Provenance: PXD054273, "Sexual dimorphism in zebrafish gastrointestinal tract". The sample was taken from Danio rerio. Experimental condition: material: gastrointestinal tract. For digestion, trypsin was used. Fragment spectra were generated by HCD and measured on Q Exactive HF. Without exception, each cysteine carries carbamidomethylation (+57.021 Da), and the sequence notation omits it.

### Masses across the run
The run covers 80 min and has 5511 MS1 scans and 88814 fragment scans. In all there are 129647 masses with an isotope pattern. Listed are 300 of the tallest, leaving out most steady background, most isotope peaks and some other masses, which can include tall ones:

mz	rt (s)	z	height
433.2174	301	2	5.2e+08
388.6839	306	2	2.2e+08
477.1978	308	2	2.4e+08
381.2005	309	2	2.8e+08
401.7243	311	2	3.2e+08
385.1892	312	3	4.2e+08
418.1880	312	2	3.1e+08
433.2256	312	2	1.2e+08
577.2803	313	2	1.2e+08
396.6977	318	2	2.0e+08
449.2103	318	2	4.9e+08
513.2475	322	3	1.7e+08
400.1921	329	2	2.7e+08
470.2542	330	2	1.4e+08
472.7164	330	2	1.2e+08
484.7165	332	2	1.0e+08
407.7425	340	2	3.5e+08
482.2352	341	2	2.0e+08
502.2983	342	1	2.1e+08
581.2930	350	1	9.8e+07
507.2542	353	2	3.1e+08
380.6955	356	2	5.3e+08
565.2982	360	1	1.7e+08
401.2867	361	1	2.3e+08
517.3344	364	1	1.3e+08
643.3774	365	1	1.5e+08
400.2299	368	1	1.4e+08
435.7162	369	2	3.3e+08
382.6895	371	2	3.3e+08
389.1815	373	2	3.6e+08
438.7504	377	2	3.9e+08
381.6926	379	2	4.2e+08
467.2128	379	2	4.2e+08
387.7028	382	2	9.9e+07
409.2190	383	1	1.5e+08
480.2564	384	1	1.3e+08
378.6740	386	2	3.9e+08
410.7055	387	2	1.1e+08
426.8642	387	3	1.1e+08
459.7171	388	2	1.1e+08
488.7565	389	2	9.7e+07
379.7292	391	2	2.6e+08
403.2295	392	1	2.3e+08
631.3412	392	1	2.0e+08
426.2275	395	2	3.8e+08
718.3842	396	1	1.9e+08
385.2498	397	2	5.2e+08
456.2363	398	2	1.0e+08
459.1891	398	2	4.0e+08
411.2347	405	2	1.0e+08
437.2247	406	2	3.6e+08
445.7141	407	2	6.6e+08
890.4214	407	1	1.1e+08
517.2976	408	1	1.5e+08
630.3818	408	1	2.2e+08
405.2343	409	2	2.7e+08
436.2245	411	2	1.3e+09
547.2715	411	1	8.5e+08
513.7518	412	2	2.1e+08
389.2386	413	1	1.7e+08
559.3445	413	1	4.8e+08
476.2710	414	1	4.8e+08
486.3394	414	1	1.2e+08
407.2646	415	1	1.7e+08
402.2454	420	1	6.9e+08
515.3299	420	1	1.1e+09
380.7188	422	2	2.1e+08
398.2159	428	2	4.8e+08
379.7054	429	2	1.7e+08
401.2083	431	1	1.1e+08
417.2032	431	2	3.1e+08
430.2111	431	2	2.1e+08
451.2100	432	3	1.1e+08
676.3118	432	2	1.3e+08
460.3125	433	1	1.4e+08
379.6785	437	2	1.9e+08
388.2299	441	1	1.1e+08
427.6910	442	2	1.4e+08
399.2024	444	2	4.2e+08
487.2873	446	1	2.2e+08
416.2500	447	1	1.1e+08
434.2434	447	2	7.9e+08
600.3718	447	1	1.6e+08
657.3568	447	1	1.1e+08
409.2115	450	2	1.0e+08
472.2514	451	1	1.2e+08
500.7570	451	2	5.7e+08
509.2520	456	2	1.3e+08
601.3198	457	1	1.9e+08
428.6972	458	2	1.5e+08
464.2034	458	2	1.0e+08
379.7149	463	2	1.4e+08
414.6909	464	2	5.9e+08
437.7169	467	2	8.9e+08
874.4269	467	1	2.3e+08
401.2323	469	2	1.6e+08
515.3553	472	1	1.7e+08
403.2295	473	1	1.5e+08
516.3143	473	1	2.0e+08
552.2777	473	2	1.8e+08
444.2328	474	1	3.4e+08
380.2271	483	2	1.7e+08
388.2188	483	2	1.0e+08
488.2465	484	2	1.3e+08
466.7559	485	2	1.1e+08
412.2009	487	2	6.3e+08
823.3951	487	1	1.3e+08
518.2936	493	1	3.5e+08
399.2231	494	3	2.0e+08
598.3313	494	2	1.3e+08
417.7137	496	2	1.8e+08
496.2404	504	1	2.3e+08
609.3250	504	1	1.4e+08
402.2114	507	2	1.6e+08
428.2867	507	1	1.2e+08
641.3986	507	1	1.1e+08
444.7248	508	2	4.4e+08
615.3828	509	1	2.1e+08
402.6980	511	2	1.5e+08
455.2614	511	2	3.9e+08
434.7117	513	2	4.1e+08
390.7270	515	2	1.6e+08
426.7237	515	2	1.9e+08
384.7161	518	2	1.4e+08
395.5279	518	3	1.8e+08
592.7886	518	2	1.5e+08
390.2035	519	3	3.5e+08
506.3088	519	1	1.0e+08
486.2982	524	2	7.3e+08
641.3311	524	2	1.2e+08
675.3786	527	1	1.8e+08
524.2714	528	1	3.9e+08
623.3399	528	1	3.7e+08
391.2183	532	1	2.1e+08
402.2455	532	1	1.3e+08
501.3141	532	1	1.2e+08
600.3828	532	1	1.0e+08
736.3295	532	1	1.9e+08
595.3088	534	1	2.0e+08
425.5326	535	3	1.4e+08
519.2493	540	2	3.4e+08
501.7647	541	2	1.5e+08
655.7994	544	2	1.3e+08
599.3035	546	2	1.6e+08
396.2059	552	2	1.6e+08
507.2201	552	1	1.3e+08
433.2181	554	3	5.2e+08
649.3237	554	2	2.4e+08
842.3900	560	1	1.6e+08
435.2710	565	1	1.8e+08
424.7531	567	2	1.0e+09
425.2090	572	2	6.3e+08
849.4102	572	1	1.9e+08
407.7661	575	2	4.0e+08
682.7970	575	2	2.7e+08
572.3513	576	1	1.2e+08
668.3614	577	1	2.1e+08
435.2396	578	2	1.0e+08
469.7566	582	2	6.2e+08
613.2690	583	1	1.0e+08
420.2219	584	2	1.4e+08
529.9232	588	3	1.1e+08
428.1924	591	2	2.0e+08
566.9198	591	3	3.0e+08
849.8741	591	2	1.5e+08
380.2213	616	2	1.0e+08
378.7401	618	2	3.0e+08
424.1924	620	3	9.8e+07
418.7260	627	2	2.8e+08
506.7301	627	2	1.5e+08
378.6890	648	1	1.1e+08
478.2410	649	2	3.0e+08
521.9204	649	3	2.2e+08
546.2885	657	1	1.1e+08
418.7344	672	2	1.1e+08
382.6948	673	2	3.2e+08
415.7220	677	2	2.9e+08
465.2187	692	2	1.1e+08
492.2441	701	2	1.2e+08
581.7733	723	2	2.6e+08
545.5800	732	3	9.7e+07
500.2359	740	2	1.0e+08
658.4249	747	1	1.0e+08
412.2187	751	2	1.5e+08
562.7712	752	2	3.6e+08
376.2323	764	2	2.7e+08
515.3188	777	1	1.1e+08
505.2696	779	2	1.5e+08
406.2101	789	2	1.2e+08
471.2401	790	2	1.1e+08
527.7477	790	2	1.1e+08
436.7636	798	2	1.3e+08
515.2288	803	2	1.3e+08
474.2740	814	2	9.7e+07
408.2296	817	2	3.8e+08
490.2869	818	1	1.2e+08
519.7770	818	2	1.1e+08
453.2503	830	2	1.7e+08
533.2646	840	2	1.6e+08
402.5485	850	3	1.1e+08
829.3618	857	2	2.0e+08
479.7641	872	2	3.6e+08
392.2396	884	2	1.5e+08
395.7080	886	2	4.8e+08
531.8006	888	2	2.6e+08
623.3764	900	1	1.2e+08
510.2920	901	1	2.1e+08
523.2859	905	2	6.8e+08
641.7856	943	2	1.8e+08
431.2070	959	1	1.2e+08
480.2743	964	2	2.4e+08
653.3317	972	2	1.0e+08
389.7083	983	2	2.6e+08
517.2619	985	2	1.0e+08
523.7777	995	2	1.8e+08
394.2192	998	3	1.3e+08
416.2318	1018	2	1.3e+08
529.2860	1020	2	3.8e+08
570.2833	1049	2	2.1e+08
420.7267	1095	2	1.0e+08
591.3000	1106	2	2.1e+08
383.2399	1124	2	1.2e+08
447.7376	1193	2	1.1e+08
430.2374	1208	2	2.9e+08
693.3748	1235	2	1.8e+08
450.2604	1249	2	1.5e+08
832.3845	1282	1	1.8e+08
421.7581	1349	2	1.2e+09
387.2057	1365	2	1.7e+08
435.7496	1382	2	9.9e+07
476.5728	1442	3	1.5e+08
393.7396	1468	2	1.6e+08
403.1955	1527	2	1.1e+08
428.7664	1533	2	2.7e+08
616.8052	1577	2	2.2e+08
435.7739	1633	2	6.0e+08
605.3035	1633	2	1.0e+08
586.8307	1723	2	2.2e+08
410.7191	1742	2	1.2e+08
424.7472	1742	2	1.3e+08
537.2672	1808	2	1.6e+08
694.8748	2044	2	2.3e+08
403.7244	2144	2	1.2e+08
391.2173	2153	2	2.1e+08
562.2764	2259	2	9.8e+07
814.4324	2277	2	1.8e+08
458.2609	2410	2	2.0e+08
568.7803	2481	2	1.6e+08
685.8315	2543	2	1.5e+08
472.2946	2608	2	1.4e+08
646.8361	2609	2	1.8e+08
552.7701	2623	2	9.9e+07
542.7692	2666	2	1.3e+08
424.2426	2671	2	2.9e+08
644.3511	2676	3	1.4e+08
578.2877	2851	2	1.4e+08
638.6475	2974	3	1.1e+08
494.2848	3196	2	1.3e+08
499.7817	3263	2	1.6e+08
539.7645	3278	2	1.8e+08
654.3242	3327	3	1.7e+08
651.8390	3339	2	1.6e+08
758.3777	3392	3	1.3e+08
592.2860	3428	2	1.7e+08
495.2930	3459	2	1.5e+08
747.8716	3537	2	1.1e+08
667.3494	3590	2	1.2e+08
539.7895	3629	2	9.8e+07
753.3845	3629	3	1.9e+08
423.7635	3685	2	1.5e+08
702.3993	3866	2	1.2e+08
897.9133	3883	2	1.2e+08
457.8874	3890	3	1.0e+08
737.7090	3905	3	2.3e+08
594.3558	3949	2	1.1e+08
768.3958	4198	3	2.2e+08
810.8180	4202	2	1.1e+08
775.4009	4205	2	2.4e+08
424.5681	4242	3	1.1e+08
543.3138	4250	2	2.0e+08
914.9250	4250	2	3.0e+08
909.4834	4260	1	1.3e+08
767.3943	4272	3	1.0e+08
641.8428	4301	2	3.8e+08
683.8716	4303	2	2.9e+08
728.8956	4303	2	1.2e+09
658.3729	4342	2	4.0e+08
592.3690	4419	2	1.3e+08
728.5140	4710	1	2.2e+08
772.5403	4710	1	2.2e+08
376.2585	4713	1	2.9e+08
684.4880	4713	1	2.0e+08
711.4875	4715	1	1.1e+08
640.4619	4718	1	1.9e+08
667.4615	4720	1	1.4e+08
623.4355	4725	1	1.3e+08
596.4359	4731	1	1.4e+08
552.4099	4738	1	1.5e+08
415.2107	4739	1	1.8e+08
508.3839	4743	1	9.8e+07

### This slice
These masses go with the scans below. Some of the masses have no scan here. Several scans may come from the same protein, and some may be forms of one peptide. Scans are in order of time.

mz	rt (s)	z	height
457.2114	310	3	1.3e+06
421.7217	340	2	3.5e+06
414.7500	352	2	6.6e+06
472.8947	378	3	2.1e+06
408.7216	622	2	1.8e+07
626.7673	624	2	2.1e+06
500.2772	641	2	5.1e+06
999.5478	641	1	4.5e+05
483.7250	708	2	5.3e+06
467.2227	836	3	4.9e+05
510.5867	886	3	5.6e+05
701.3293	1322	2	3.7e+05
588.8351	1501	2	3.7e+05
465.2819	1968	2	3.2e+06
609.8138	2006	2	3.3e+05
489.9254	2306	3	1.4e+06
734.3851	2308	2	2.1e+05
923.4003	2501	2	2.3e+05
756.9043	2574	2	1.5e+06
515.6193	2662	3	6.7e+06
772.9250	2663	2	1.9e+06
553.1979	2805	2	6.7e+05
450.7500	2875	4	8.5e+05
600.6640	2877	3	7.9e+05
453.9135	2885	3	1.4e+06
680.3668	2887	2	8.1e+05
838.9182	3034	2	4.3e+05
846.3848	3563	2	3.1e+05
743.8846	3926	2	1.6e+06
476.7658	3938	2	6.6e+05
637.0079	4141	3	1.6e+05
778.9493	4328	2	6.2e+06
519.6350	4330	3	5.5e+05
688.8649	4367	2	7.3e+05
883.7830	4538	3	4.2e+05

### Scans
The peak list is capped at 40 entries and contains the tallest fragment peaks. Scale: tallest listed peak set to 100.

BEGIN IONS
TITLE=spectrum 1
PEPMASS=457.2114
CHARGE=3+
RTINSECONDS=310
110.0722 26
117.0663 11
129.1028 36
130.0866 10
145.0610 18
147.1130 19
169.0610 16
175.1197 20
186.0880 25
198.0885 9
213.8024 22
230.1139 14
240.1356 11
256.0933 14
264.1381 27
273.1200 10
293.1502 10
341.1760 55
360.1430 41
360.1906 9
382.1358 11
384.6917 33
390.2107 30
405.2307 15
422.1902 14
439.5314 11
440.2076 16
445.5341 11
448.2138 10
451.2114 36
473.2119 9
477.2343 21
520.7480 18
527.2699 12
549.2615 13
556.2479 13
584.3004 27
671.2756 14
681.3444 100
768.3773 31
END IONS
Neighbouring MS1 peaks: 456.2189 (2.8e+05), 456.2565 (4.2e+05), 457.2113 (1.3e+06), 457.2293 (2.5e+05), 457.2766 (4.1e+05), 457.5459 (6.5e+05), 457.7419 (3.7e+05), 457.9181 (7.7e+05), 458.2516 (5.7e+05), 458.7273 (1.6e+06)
Peptide call: QGSGSGQSPGHSQR, 0.75
Fragment matches: 110.0722 = Imm-H; 117.0663 = int GS-CO; 145.0610 = int GS; 169.0610 = b2-NH3; 175.1197 = y1; 186.0880 = b2; 256.0933 = b3-NH3; 264.1381 = y4 2+; 273.1200 = b3; 341.1760 = y6 2+; 384.6917 = y7 2+; 390.2107 = y3; 440.2076 = y8-NH3 2+; 451.2114 = p-H2O 3+; 477.2343 = y9 2+; 520.7480 = y10 2+; 527.2699 = y4; 549.2615 = y11 2+; 671.2756 = b8-H2O; 681.3444 = y6; 768.3773 = y7

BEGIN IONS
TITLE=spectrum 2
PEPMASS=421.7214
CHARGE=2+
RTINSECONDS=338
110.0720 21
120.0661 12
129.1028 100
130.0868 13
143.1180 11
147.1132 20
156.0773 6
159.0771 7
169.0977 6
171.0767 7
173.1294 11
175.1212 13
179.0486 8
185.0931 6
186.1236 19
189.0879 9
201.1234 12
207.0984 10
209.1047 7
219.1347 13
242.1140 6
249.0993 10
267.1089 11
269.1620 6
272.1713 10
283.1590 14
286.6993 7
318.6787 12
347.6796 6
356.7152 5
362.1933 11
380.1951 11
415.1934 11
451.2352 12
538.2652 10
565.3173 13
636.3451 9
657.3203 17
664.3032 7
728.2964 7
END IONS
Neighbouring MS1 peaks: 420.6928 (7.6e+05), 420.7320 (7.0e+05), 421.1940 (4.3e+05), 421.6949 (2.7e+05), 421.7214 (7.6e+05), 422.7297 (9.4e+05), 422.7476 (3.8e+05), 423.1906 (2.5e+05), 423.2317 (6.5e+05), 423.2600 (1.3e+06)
Peptide call: GKLEHAST, 0.98
From: Cystathionine gamma-lyase (cth, F1QPF7)
Fragment matches: 110.0720 = Imm-H; 120.0661 = y1; 169.0977 = b2-NH3; 186.1236 = b2; 189.0879 = y2-H2O; 207.0984 = y2; 283.1590 = b5 2+; 318.6787 = b6 2+; 362.1933 = b7 2+; 380.1951 = int LEH; 415.1934 = y4; 565.3173 = b5; 636.3451 = b6; 657.3203 = y6

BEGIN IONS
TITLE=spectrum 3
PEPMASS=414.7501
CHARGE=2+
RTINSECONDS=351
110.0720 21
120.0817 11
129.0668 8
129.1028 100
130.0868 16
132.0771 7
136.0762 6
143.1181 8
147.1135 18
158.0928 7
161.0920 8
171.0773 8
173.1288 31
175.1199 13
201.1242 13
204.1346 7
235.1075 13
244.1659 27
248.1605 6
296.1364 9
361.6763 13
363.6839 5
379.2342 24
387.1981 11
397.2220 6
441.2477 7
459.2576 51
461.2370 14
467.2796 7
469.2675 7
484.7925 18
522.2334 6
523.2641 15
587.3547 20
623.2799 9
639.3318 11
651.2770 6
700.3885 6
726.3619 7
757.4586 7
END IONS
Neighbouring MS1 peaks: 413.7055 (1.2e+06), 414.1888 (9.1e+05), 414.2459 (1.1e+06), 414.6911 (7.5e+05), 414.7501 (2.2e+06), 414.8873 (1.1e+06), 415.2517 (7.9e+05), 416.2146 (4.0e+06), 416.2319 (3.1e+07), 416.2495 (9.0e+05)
Peptide call: AGLKPNTK, 0.99
From: Cystathionine gamma-lyase (cth, F1QPF7)
Fragment matches: 129.0668 = b2; 129.1028 = y1-H2O; 130.0868 = y1-NH3; 147.1135 = y1; 248.1605 = y2; 379.2342 = y7 2+; 441.2477 = y4-H2O; 459.2576 = y4; 587.3547 = y5; 757.4586 = y7

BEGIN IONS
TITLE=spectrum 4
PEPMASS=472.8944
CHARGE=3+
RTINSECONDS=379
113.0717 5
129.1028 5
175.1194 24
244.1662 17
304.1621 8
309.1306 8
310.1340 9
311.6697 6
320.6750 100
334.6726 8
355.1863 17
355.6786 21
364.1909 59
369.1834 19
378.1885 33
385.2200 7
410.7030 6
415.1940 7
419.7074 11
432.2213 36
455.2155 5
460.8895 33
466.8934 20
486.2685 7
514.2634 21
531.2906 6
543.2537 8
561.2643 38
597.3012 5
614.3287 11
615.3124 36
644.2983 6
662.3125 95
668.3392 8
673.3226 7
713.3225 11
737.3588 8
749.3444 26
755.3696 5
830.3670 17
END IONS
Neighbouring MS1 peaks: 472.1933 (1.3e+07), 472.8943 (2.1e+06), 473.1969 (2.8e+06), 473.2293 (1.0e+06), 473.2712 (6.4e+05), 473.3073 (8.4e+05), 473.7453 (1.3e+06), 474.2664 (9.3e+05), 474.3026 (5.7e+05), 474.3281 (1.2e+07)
Peptide call: QERWQQEQER, 0.90
From: LIM and calponin homology domains-containing protein 1a isoform X1 (limch1a, A0AB32TKX9)
Fragment matches: 175.1194 = y1; 304.1621 = y2; 355.6786 = b5-H2O 2+; 415.1940 = y3-NH3; 419.7074 = b6-H2O 2+; 432.2213 = y3; 466.8934 = p-H2O 3+; 543.2537 = y4-H2O; 561.2643 = y4

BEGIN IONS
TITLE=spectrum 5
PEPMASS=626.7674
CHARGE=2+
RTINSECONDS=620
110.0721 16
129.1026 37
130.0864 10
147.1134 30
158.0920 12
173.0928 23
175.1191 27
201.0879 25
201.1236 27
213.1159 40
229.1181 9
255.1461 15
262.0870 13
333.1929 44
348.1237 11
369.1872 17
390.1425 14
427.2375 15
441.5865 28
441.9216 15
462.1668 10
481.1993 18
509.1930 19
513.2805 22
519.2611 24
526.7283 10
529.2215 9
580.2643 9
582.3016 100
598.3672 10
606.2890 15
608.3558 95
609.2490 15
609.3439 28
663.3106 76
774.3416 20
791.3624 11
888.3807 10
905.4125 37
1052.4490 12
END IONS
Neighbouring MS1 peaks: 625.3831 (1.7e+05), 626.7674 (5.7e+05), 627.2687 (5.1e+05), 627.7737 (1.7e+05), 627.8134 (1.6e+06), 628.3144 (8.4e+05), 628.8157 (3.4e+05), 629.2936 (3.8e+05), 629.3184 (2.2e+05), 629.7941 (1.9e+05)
Peptide call: AEM[+15.9949]NQGSGEWK, 0.99
From: Cytochrome c oxidase subunit 4 (cox4i1, Q6TNV0)
Fragment matches: 129.1026 = y1-H2O; 130.0864 = y1-NH3; 147.1134 = y1; 173.0928 = a2; 201.0879 = b2; 333.1929 = y2; 348.1237 = b3; 390.1425 = int M[+15.9949]NQ; 462.1668 = b4; 519.2611 = y4; 526.7283 = y9 2+; 606.2890 = y5; 663.3106 = y6; 774.3416 = y7-NH3; 791.3624 = y7; 888.3807 = y8-NH3; 905.4125 = y8; 1052.4490 = y9

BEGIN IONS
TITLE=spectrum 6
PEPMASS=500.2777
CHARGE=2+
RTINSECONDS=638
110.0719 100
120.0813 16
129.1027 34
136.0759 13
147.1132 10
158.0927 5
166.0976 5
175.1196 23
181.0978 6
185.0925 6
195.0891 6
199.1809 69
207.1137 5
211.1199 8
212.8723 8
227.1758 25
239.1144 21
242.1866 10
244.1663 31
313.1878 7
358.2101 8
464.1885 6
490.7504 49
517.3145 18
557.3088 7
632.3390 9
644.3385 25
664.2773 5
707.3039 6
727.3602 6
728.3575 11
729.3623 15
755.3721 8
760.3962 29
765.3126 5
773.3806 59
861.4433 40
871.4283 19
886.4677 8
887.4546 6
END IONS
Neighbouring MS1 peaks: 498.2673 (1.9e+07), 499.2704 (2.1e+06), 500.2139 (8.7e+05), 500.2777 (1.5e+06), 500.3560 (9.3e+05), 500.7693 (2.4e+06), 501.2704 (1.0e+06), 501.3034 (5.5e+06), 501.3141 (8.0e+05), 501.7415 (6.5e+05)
Peptide call: LLESAQNPK, 0.99
From: Transcription elongation factor A protein 3 isoform X1 (tcea3, A0A8M2B4P3)
Fragment matches: 129.1027 = y1-H2O; 147.1132 = y1; 199.1809 = a2; 227.1758 = b2; 244.1663 = y2; 358.2101 = y3; 557.3088 = y5; 644.3385 = y6; 755.3721 = y7-H2O; 773.3806 = y7; 886.4677 = y8

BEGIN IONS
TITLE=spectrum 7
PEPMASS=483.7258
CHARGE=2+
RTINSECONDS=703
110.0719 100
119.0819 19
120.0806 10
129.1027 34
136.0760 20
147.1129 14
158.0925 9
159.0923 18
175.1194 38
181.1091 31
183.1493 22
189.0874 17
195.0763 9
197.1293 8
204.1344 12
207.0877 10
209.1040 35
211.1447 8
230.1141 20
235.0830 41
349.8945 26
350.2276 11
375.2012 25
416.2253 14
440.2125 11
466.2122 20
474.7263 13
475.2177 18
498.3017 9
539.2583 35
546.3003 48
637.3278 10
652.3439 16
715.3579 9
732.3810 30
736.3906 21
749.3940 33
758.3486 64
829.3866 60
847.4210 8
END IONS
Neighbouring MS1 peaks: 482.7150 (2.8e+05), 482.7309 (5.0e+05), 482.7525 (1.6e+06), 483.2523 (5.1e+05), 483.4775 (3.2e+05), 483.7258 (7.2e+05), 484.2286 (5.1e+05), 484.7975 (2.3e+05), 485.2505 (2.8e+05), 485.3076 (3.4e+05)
Peptide call: HAGFEYSR, 0.90
From: Cystathionine gamma-lyase (cth, F1QPF7)
Fragment matches: 110.0719 = Imm-H; 120.0806 = Imm-F; 136.0760 = Imm-Y; 158.0925 = y1-NH3; 175.1194 = y1; 181.1091 = a2; 209.1040 = b2; 474.7263 = p-H2O 2+; 475.2177 = p-NH3 2+; 758.3486 = y6; 829.3866 = y7

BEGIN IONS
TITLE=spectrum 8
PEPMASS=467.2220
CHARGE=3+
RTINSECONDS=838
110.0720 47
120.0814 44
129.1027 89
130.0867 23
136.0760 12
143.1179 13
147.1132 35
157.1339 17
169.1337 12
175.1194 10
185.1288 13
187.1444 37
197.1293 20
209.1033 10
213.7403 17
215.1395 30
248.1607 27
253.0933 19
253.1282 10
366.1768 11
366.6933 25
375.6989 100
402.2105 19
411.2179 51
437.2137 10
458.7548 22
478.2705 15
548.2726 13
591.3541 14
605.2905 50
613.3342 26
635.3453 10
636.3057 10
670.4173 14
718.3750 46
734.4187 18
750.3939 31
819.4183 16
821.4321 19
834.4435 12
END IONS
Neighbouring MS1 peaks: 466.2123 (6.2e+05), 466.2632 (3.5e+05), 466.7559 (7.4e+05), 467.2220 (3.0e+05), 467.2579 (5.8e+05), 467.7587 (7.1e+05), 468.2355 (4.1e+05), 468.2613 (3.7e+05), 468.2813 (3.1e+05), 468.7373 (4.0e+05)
Peptide call: M[+15.9949]IDHIHTCLDK selected as M+1, 0.50
From: GTPase IMAP family member 8 (LOC110439949, A0A8M9QI29), if the peptide is right
Fragment matches: 110.0720 = Imm-H; 129.1027 = y1-H2O; 130.0867 = y1-NH3; 147.1132 = y1; 197.1293 = b2-CH4SO; 636.3057 = y5

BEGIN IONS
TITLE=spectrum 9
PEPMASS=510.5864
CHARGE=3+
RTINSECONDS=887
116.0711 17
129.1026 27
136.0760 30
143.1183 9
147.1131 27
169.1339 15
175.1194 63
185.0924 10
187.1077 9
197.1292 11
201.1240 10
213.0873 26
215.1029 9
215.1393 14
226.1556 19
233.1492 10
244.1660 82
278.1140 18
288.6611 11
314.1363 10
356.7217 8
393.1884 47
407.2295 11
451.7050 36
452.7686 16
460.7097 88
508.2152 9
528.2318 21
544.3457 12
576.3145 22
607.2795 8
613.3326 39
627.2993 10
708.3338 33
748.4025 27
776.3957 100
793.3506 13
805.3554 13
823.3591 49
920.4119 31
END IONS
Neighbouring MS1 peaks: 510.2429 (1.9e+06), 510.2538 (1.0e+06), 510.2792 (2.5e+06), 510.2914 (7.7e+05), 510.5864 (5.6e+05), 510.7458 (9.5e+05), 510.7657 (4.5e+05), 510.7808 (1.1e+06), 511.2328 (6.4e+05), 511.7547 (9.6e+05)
Peptide call: KHCTDEDVVNLAK selected as M+1, 0.60
From: Transcription elongation factor A protein 3 isoform X1 (tcea3, A0A8M2B4P3), if the peptide is right
Fragment matches: 129.1026 = y1-H2O; 147.1131 = y1; 201.1240 = y2-NH3; 544.3457 = y5

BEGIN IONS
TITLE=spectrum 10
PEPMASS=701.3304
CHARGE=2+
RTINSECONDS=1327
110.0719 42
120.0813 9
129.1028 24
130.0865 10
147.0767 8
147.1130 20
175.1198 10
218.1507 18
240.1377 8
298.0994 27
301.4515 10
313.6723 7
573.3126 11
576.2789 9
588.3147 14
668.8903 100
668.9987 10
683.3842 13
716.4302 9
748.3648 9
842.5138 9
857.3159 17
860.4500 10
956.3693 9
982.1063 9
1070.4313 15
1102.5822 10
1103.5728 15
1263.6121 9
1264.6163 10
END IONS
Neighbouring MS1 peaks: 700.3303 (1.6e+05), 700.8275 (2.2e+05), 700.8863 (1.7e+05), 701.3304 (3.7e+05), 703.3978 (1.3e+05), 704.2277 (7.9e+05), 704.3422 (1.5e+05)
Peptide call: HCTDEDVVNLAK selected as M+1, 0.99
From: Transcription elongation factor A protein 3 isoform X1 (tcea3, A0A8M2B4P3)
Fragment matches: 110.0719 = Imm-H; 129.1028 = y1-H2O; 130.0865 = y1-NH3; 147.1130 = y1; 218.1507 = y2; 298.0994 = b2; 857.3159 = b7; 956.3693 = b8; 1070.4313 = b9; 1103.5728 = y10; 1263.6121 = y11; 1264.6163 = y11 M+1

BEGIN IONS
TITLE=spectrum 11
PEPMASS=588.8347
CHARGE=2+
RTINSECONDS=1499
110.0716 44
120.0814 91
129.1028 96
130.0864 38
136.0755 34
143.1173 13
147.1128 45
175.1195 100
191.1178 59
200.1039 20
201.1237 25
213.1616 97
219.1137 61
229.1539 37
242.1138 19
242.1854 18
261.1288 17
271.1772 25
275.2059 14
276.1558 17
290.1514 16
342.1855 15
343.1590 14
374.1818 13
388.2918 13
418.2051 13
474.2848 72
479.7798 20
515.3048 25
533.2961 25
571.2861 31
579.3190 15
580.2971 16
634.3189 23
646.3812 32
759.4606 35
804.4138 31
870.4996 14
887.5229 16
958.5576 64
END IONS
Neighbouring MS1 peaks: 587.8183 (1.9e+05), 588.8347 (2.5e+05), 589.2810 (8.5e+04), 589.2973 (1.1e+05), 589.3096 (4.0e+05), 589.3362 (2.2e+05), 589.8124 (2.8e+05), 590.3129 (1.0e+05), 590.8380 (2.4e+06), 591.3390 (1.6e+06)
Peptide call: FAAQILKEEK, 0.99
From: Uncharacterized protein LOC393348 (zgc:64106, A0A8M1PEE4)
Fragment matches: 120.0814 = Imm-F; 129.1028 = y1-H2O; 130.0864 = y1-NH3; 147.1128 = y1; 191.1178 = a2; 200.1039 = int AQ; 219.1137 = b2; 242.1854 = int LK; 276.1558 = y2; 290.1514 = b3; 418.2051 = b4; 479.7798 = y8 2+; 515.3048 = y9 2+; 533.2961 = y4; 646.3812 = y5; 759.4606 = y6; 870.4996 = y7-NH3; 887.5229 = y7; 958.5576 = y8

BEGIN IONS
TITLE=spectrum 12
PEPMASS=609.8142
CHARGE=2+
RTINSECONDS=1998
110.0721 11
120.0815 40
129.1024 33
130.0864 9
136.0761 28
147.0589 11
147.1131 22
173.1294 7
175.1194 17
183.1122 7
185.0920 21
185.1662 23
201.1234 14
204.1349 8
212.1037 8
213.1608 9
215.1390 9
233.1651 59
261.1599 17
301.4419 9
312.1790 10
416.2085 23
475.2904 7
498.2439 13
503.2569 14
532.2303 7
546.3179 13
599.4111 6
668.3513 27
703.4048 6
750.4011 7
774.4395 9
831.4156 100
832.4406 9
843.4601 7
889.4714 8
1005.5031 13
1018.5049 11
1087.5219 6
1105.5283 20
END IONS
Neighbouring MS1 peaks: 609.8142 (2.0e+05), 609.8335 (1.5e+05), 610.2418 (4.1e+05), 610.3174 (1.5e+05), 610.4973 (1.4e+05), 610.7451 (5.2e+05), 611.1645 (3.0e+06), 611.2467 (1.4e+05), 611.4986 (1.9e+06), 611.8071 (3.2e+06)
Peptide call: ISEDEVASQIK, 0.99
From: GTPase IMAP family member 8 (LOC110439949, A0A8M9QI29)
Fragment matches: 129.1024 = y1-H2O; 130.0864 = y1-NH3; 147.1131 = y1; 173.1294 = a2; 183.1122 = b2-H2O; 201.1234 = b2; 475.2904 = y4; 546.3179 = y5; 774.4395 = y7; 889.4714 = y8; 1018.5049 = y9; 1087.5219 = y10-H2O; 1105.5283 = y10

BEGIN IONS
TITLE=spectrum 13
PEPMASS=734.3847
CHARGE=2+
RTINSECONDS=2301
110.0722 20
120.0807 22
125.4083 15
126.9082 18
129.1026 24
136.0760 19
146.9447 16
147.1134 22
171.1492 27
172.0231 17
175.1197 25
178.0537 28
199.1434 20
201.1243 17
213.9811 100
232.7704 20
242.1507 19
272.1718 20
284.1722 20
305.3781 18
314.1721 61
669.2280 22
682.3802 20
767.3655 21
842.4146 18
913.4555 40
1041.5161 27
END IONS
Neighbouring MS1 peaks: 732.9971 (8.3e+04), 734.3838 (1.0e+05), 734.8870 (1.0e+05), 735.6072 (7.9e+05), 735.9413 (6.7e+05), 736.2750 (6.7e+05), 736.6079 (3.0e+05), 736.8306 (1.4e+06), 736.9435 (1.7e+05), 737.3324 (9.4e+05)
Peptide call: VVDIQACADIVHK, 0.99
From: Cystathionine gamma-lyase (cth, F1QPF7)
Fragment matches: 110.0722 = Imm-H; 129.1026 = y1-H2O; 147.1134 = y1; 171.1492 = a2; 199.1434 = b2; 284.1722 = y2; 314.1721 = b3; 682.3802 = y6; 842.4146 = y7; 913.4555 = y8; 1041.5161 = y9

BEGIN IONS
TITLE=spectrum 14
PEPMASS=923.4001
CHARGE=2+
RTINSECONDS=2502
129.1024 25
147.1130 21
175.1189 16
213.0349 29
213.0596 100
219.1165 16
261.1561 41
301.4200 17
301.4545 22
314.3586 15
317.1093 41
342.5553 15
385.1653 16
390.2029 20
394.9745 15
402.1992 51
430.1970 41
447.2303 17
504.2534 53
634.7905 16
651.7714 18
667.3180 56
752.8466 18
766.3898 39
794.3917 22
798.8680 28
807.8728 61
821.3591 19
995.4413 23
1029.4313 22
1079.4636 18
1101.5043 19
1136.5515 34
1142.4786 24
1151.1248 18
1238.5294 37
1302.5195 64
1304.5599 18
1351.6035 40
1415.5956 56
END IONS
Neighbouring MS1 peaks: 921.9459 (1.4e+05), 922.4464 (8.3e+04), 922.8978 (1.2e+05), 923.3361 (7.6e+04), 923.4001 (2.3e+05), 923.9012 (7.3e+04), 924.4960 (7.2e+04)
Peptide call: SGDGILCM[+15.9949]NDVYGGTNR selected as M+1, 0.99
From: Cystathionine gamma-lyase (cth, F1QPF7)
Fragment matches: 175.1189 = y1; 317.1093 = b4; 390.2029 = y3; 402.1992 = a5; 430.1970 = b5; 447.2303 = y4; 504.2534 = y5; 651.7714 = y11 2+; 667.3180 = y6; 766.3898 = y7; 995.4413 = y9; 1142.4786 = y10; 1238.5294 = y11-CH4SO; 1302.5195 = y11; 1351.6035 = y12-CH4SO; 1415.5956 = y12

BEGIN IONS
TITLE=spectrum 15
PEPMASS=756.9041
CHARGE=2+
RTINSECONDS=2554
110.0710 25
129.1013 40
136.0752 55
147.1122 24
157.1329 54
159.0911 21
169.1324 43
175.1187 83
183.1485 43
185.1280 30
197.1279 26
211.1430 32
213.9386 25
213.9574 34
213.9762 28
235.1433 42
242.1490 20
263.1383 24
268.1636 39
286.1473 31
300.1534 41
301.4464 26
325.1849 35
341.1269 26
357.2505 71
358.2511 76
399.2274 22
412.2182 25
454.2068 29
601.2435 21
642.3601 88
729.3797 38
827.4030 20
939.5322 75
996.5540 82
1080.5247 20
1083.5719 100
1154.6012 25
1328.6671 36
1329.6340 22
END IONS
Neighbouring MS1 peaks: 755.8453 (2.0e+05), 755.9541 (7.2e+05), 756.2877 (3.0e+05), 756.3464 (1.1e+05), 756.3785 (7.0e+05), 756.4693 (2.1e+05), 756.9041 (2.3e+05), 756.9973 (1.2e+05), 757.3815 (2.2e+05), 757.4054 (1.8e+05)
Peptide call: AISSASGPLSPGEALR, 0.99
From: Zinc finger RNA-binding protein (zfr2, A0A8M2B8G8)
Fragment matches: 157.1329 = a2; 175.1187 = y1; 185.1280 = b2; 268.1636 = int GPL; 412.2182 = b5-H2O; 642.3601 = y6; 729.3797 = y7; 939.5322 = y9; 996.5540 = y10; 1083.5719 = y11; 1154.6012 = y12; 1328.6671 = y14

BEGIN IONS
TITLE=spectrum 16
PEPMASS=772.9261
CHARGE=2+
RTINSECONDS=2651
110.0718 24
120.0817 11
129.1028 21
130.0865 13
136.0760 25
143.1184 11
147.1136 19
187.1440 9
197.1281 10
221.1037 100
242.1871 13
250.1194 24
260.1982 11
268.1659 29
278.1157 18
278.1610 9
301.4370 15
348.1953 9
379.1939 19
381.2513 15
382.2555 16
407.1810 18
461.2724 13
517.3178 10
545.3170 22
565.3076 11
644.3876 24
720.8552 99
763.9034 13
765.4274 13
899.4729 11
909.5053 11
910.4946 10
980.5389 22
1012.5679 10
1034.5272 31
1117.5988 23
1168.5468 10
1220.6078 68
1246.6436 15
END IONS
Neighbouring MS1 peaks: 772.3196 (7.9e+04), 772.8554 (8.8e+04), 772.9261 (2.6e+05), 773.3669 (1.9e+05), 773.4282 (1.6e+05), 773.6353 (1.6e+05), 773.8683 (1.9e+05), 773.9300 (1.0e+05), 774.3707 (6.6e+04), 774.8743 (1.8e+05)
Against scan 2, the neutral mass is about 702.41 Da heavier. Recurring here: scan 2's b5. Moved by the same mass: scan 2's y2 to 909.5053 (y8 here), y4 to 1117.5988 (y10 here).
Peptide call: GKLEHASTFLSNLK, 0.99
From: Cystathionine gamma-lyase (cth, F1QPF7)
Fragment matches: 110.0718 = Imm-H; 120.0817 = Imm-F; 129.1028 = y1-H2O; 130.0865 = y1-NH3; 147.1136 = y1; 242.1871 = y2-H2O; 260.1982 = y2; 461.2724 = y4; 565.3076 = b5; 909.5053 = y8; 980.5389 = y9; 1117.5988 = y10; 1246.6436 = y11

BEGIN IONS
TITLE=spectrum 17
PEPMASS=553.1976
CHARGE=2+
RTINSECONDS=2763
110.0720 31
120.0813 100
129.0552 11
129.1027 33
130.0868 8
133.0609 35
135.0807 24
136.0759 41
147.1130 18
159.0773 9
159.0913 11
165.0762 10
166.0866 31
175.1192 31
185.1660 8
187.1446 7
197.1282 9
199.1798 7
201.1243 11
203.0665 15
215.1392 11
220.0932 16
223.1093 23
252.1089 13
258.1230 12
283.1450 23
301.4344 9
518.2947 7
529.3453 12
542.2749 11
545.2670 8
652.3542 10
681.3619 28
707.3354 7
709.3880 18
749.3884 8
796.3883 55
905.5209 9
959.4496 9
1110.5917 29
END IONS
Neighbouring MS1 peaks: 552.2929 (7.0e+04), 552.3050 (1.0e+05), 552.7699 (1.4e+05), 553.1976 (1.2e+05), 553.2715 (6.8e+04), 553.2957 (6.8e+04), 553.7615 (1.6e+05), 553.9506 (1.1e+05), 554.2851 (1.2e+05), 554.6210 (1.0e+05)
Peptide call: no reliable match

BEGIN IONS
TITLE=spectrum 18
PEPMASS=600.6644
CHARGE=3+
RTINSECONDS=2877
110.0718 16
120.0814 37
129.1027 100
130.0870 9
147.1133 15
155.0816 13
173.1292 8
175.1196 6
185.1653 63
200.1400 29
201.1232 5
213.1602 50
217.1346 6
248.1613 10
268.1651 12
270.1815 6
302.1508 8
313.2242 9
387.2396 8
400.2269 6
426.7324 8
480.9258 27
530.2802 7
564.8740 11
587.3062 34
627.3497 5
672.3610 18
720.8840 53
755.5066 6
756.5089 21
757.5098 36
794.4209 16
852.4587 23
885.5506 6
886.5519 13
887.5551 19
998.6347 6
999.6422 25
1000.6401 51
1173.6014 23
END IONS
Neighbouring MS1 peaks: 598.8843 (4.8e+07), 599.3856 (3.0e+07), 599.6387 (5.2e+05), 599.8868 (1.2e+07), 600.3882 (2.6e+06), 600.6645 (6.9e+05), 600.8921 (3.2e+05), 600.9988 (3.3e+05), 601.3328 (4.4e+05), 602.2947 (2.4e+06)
Peptide call: VIFPGLPSHPQHELTK, 0.99
From: Cystathionine gamma-lyase (cth, F1QPF7)
Fragment matches: 110.0718 = Imm-H; 120.0814 = Imm-F; 129.1027 = y1-H2O; 130.0870 = y1-NH3; 147.1133 = y1; 155.0816 = int PG; 185.1653 = a2; 213.1602 = b2; 248.1613 = y2; 268.1651 = int PGL; 302.1508 = int FPG; 426.7324 = y7 2+; 480.9258 = y13 3+; 587.3062 = y10 2+; 627.3497 = y5; 672.3610 = y12 2+; 720.8840 = y13 2+; 794.4209 = y14 2+; 852.4587 = y7; 1173.6014 = y10

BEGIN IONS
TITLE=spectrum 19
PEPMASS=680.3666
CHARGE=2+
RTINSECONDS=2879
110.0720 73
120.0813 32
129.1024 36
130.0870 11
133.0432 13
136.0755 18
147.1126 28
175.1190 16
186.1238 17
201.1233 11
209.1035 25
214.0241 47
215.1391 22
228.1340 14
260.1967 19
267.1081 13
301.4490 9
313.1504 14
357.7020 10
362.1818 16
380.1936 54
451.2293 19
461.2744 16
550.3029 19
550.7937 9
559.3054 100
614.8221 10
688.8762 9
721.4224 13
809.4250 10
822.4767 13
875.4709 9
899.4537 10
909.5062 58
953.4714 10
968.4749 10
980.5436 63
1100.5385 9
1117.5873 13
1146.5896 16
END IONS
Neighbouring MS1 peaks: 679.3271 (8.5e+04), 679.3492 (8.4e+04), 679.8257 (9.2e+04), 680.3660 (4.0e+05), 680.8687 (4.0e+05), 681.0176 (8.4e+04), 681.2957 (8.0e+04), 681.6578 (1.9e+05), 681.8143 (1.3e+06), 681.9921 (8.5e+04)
Against scan 16, this peptide measures about 185.12 Da lighter. Shared peaks include that scan's y1, y2, y4, y8, y9 and y10. Shifted by that mass: scan 16's b5 to 380.1936 (b3 here).
Peptide call: LEHASTFLSNLK, 0.99
From: Cystathionine gamma-lyase (cth, F1QPF7)
Fragment matches: 110.0720 = Imm-H; 120.0813 = Imm-F; 129.1024 = y1-H2O; 130.0870 = y1-NH3; 147.1126 = y1; 201.1233 = int LS; 209.1035 = int HA; 215.1391 = a2; 228.1340 = int NL; 260.1967 = y2; 267.1081 = int EH; 362.1818 = b3-H2O; 380.1936 = b3; 451.2293 = b4; 461.2744 = y4; 550.3029 = y10-H2O 2+; 550.7937 = y10-NH3 2+; 559.3054 = y10 2+; 614.8221 = y11-H2O 2+; 721.4224 = y6; 822.4767 = y7; 899.4537 = b8; 909.5062 = y8; 968.4749 = b9-H2O; 980.5436 = y9; 1100.5385 = b10; 1117.5873 = y10

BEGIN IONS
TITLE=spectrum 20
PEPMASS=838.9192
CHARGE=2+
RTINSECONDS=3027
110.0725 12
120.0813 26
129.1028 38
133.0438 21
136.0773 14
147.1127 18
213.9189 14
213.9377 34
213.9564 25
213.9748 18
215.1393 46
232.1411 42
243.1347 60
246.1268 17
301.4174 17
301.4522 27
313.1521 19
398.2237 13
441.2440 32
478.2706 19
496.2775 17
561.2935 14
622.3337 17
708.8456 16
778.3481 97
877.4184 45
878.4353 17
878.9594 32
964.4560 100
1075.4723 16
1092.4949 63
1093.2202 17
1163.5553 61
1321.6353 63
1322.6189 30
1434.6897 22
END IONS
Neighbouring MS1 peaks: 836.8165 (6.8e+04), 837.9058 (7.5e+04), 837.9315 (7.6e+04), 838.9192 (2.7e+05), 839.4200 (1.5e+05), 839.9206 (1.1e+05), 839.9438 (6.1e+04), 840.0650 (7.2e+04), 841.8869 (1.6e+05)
Peptide call: EILGTAQSVGCTIDGR, 0.99
From: Large ribosomal subunit protein uL11 (rpl12, Q7ZUG1)
Fragment matches: 133.0438 = Imm-C(cam); 215.1393 = a2; 232.1411 = y2; 243.1347 = b2; 496.2775 = b5-H2O; 561.2935 = y5; 708.8456 = y14-H2O 2+; 778.3481 = y7; 877.4184 = y8; 964.4560 = y9; 1075.4723 = y10-NH3; 1092.4949 = y10; 1163.5553 = y11; 1321.6353 = y13; 1434.6897 = y14

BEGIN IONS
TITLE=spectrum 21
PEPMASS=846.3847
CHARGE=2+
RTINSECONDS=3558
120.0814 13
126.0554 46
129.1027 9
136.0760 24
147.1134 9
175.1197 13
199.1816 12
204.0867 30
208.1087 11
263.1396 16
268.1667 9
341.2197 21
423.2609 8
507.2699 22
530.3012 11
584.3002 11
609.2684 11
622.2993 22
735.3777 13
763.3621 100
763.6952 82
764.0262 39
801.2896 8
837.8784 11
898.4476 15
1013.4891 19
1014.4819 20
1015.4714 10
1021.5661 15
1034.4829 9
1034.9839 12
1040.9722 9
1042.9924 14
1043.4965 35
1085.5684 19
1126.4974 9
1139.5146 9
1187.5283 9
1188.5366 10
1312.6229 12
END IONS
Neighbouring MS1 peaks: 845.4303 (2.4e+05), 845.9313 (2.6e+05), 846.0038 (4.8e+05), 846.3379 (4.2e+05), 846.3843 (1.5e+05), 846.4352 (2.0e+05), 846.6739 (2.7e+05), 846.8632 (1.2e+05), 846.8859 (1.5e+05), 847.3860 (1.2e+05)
Peptide call: QCTGCPGM[+15.9949]ITFYIK, 0.60
From: Cystathionine gamma-lyase (cth, F1QPF7), if the peptide is right
Fragment matches: 120.0814 = Imm-F; 129.1027 = y1-H2O; 136.0760 = Imm-Y; 147.1134 = y1; 423.2609 = y3; 837.8784 = p-NH3 2+; 1021.5661 = y9-CH4SO; 1085.5684 = y9

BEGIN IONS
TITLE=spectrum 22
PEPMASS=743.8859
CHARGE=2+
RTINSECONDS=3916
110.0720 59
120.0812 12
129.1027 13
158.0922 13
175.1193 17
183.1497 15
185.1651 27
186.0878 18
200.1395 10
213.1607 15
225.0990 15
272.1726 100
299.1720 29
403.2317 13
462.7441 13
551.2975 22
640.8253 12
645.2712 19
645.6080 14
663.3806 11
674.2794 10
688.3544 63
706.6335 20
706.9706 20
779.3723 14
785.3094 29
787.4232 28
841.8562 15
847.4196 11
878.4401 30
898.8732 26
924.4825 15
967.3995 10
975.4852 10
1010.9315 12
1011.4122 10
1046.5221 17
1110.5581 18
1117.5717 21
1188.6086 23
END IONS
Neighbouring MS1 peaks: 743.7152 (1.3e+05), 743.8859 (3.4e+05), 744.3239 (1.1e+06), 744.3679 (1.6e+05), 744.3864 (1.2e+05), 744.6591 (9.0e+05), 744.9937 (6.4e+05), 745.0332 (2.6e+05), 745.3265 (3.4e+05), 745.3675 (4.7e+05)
Peptide call: NALAAAQFLEADPR, 0.99
From: Cystathionine gamma-lyase (cth, F1QPF7)
Fragment matches: 120.0812 = Imm-F; 158.0922 = a2; 175.1193 = y1; 186.0878 = b2; 272.1726 = y2; 299.1720 = b3; 787.4232 = b8; 847.4196 = y7; 975.4852 = y8; 1046.5221 = y9; 1117.5717 = y10; 1188.6086 = y11

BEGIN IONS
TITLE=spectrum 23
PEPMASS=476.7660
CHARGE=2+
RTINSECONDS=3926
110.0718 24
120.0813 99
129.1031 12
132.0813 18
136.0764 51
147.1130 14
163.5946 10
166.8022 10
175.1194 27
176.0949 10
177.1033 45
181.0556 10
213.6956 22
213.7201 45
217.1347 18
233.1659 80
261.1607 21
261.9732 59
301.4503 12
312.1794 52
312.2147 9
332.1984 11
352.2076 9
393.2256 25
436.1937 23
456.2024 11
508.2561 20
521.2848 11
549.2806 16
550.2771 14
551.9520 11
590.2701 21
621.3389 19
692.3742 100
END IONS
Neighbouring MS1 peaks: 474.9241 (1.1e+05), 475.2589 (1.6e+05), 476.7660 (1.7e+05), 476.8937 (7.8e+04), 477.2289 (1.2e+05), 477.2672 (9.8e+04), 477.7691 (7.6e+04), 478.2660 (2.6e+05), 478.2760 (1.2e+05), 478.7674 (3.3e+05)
Peptide call: FIALDFAR, 0.85
From: Uncharacterized protein LOC393348 (zgc:64106, A0A8M1PEE4)
Fragment matches: 120.0813 = Imm-F; 175.1194 = y1; 233.1659 = a2; 261.1607 = b2; 332.1984 = b3; 393.2256 = y3; 508.2561 = y4; 621.3389 = y5; 692.3742 = y6

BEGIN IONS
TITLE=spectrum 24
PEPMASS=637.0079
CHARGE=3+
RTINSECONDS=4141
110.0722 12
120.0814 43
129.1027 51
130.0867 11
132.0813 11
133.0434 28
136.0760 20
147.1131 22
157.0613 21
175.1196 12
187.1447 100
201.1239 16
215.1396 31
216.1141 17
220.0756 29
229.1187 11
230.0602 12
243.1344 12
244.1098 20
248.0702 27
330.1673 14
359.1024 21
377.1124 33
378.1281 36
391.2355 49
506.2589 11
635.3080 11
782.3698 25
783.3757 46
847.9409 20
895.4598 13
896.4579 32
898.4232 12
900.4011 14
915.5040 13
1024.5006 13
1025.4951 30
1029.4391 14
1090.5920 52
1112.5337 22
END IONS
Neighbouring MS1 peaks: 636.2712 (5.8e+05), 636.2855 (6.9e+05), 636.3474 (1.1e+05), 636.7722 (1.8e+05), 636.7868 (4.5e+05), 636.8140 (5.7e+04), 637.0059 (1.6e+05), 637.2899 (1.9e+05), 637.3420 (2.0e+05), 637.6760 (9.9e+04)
Peptide call: TLDFDVKPGGVVQTFSAK, 0.60
From: Myeloid-derived growth factor (mydgf, Q6DGL1), if the peptide is right
Fragment matches: 120.0814 = Imm-F; 129.1027 = y1-H2O; 130.0867 = y1-NH3; 147.1131 = y1; 187.1447 = a2; 201.1239 = y2-NH3; 215.1396 = b2; 330.1673 = b3; 378.1281 = int DFD; 847.9409 = y16 2+; 1090.5920 = y11
Probably mixed in: CSELFEDPFK/2 at m/z 636.29, with 248.0702 = b2; 377.1124 = b3; 391.2355 = y3; 506.2589 = y4; 635.3080 = y5; 782.3698 = y6; 895.4598 = y7; 1024.5006 = y8

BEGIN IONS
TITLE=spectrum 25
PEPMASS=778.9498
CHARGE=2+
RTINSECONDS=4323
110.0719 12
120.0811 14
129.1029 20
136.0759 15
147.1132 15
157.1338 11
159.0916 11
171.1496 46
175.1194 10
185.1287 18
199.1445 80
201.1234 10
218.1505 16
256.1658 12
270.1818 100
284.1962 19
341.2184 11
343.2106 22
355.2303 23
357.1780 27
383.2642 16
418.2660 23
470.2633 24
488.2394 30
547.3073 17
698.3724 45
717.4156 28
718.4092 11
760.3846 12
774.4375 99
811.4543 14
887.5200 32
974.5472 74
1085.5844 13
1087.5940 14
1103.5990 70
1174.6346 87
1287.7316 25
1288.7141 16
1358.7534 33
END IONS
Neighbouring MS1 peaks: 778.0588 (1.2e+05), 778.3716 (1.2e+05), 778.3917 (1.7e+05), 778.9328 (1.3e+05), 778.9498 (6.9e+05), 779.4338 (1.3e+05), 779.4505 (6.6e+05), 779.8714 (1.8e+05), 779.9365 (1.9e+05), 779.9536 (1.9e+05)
Peptide call: VVALAESLGGIESLAK, 0.99
From: a variant or close relative of Cystathionine gamma-lyase (cth, F1QPF7)
Fragment matches: 129.1029 = y1-H2O; 147.1132 = y1; 157.1338 = int AL-CO; 171.1496 = a2; 185.1287 = int AL; 199.1445 = b2; 201.1234 = y2-NH3; 218.1505 = y2; 256.1658 = int ALA; 270.1818 = b3; 284.1962 = int VAL; 341.2184 = int LGGI; 357.1780 = int GGIE; 383.2642 = b4; 418.2660 = y4; 547.3073 = y5; 717.4156 = y7; 774.4375 = y8; 887.5200 = y9; 974.5472 = y10; 1085.5844 = y11-H2O; 1103.5990 = y11; 1174.6346 = y12; 1358.7534 = y14

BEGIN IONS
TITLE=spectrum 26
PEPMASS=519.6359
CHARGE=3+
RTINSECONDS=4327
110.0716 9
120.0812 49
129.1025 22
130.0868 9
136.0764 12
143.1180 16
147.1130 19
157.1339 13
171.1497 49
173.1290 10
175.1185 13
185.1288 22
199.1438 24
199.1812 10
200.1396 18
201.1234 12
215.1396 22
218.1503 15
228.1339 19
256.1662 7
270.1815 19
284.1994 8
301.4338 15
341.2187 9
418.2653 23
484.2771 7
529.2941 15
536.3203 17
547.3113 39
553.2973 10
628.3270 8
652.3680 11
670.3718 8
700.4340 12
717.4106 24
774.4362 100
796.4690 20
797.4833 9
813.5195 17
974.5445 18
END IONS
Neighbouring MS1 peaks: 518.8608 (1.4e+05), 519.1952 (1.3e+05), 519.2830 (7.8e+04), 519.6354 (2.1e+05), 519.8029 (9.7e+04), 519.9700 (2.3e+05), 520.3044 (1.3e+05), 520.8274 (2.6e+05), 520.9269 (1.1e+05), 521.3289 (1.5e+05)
Same neutral mass as scan 25, at another charge and at about the same time. Recurring here: scan 25's b3, y1, y2, y4, y5, y7, y8 and y10.
Peptide call: VVALAESLGGIESLAK, 0.99
From: a variant or close relative of Cystathionine gamma-lyase (cth, F1QPF7)
Fragment matches: 129.1025 = y1-H2O; 130.0868 = y1-NH3; 147.1130 = y1; 157.1339 = int AL-CO; 171.1497 = a2; 185.1288 = int AL; 199.1438 = b2; 200.1396 = y2-H2O; 201.1234 = y2-NH3; 218.1503 = y2; 228.1339 = int LGG; 256.1662 = int ALA; 270.1815 = b3; 284.1994 = int VAL; 341.2187 = int LGGI; 418.2653 = y4; 529.2941 = y5-H2O; 547.3113 = y5; 652.3680 = b7-H2O; 670.3718 = b7; 717.4106 = y7; 774.4362 = y8; 974.5445 = y10

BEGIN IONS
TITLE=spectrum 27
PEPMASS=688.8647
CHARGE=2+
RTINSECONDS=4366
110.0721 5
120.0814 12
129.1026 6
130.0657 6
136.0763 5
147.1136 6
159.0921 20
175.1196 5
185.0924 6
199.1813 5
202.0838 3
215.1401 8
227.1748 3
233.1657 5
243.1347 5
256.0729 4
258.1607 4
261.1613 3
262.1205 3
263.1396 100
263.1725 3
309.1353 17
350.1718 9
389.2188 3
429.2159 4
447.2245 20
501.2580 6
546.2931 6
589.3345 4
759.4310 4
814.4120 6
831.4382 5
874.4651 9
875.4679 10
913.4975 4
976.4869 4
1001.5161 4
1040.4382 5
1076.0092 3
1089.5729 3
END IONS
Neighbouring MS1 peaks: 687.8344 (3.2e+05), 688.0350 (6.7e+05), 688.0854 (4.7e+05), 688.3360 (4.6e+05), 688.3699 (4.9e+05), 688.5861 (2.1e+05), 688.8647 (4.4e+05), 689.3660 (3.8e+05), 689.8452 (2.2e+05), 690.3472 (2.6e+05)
Peptide call: FLQNSLGAVPSPF, 0.99
From: Cystathionine gamma-lyase (cth, F1QPF7)
Fragment matches: 120.0814 = Imm-F; 185.0924 = int PS; 202.0838 = int NS; 233.1657 = a2; 261.1613 = b2; 263.1396 = y2; 350.1718 = y3; 389.2188 = b3; 429.2159 = y4-H2O; 447.2245 = y4; 546.2931 = y5; 814.4120 = b8-NH3; 831.4382 = b8; 874.4651 = y9

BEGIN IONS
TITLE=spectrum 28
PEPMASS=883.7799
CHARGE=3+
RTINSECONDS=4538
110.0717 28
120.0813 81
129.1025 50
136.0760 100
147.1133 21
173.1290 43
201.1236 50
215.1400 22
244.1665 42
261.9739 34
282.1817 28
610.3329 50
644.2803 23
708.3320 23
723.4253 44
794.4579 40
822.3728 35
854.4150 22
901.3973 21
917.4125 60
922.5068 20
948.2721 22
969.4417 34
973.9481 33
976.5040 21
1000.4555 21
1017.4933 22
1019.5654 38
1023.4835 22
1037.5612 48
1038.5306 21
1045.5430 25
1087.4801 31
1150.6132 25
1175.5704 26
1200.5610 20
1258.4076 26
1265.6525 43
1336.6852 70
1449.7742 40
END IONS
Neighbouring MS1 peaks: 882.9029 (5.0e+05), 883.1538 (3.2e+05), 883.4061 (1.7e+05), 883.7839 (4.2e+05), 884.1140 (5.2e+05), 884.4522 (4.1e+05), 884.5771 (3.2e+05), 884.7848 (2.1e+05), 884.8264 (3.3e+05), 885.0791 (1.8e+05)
Peptide call: LSVGLEDEEDIIADLDQALSAAHPK, 0.99
From: a variant or close relative of Cystathionine gamma-lyase (cth, F1QPF7)
Fragment matches: 110.0717 = Imm-H; 129.1025 = y1-H2O; 147.1133 = y1; 173.1290 = a2; 201.1236 = b2; 244.1665 = y2; 282.1817 = b3-H2O; 610.3329 = y6; 723.4253 = y7; 794.4579 = y8; 922.5068 = y9; 1017.4933 = y19-NH3 2+; 1087.4801 = b10; 1150.6132 = y11; 1175.5704 = y22 2+; 1200.5610 = b11; 1265.6525 = y12; 1336.6852 = y13; 1449.7742 = y14

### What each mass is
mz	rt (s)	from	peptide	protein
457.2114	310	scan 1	QGSGSGQSPGHSQR (uncertain)	-
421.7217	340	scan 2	GKLEHAST	cth
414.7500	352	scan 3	AGLKPNTK	cth
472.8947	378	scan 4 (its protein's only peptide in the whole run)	QERWQQEQER	limch1a (rests on one peptide)
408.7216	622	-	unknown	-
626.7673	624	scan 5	AEM[+15.9949]NQGSGEWK	cox4i1
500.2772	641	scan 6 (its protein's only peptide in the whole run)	LLESAQNPK	tcea3 (rests on one peptide)
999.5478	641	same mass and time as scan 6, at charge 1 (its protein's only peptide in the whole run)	LLESAQNPK	tcea3 (rests on one peptide)
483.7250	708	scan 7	HAGFEYSR	cth
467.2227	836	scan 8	M[+15.9949]IDHIHTCLDK selected as M+1 (only a guess)	GTPase IMAP family member 8 (A0A8M9QI29), if the peptide is right
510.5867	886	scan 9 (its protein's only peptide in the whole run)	KHCTDEDVVNLAK selected as M+1 (uncertain)	tcea3, if the peptide is right (rests on one peptide)
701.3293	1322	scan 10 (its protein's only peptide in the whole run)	HCTDEDVVNLAK selected as M+1	tcea3 (rests on one peptide)
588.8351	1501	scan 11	FAAQILKEEK	Uncharacterized protein LOC393348 (A0A8M1PEE4)
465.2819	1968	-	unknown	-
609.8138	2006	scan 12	ISEDEVASQIK	GTPase IMAP family member 8 (A0A8M9QI29)
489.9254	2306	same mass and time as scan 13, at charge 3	VVDIQACADIVHK	cth
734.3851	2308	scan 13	VVDIQACADIVHK	cth
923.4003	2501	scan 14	SGDGILCM[+15.9949]NDVYGGTNR selected as M+1	cth
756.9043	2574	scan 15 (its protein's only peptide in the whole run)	AISSASGPLSPGEALR	zfr2 (rests on one peptide)
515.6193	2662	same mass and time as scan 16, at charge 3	GKLEHASTFLSNLK	cth
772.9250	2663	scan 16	GKLEHASTFLSNLK	cth
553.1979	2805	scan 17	unknown	-
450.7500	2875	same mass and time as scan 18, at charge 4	VIFPGLPSHPQHELTK	cth
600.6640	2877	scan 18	VIFPGLPSHPQHELTK	cth
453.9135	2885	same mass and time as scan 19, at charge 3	LEHASTFLSNLK	cth
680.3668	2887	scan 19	LEHASTFLSNLK	cth
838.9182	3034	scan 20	EILGTAQSVGCTIDGR	rpl12
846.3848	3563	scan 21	QCTGCPGM[+15.9949]ITFYIK (uncertain)	cth, if the peptide is right
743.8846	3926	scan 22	NALAAAQFLEADPR	cth
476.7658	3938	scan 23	FIALDFAR	Uncharacterized protein LOC393348 (A0A8M1PEE4)
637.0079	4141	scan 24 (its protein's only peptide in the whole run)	TLDFDVKPGGVVQTFSAK (uncertain)	mydgf, if the peptide is right (rests on one peptide)
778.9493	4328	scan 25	VVALAESLGGIESLAK	a variant or close relative of cth
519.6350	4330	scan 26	VVALAESLGGIESLAK	a variant or close relative of cth
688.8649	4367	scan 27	FLQNSLGAVPSPF	cth
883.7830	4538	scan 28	LSVGLEDEEDIIADLDQALSAAHPK	a variant or close relative of cth

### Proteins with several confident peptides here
- Scans 2, 3, 7, 13, 14, 16, 18, 19, 22, 25, 26, 27 and 28: 12 peptides of Cystathionine gamma-lyase (cth, F1QPF7) or of its close relatives. Scan 21 may belong here too.
- Scans 6 and 10: 2 peptides of Transcription elongation factor A protein 3 isoform X1 (tcea3, A0A8M2B4P3). These scans cover residues 58-69 and 78-86 of its 783 residues. Scan 9 may belong here too.
- Scans 11 and 23: 2 peptides of Uncharacterized protein LOC393348 (zgc:64106, A0A8M1PEE4). These scans cover residues 59-66 and 113-122 of its 323 residues.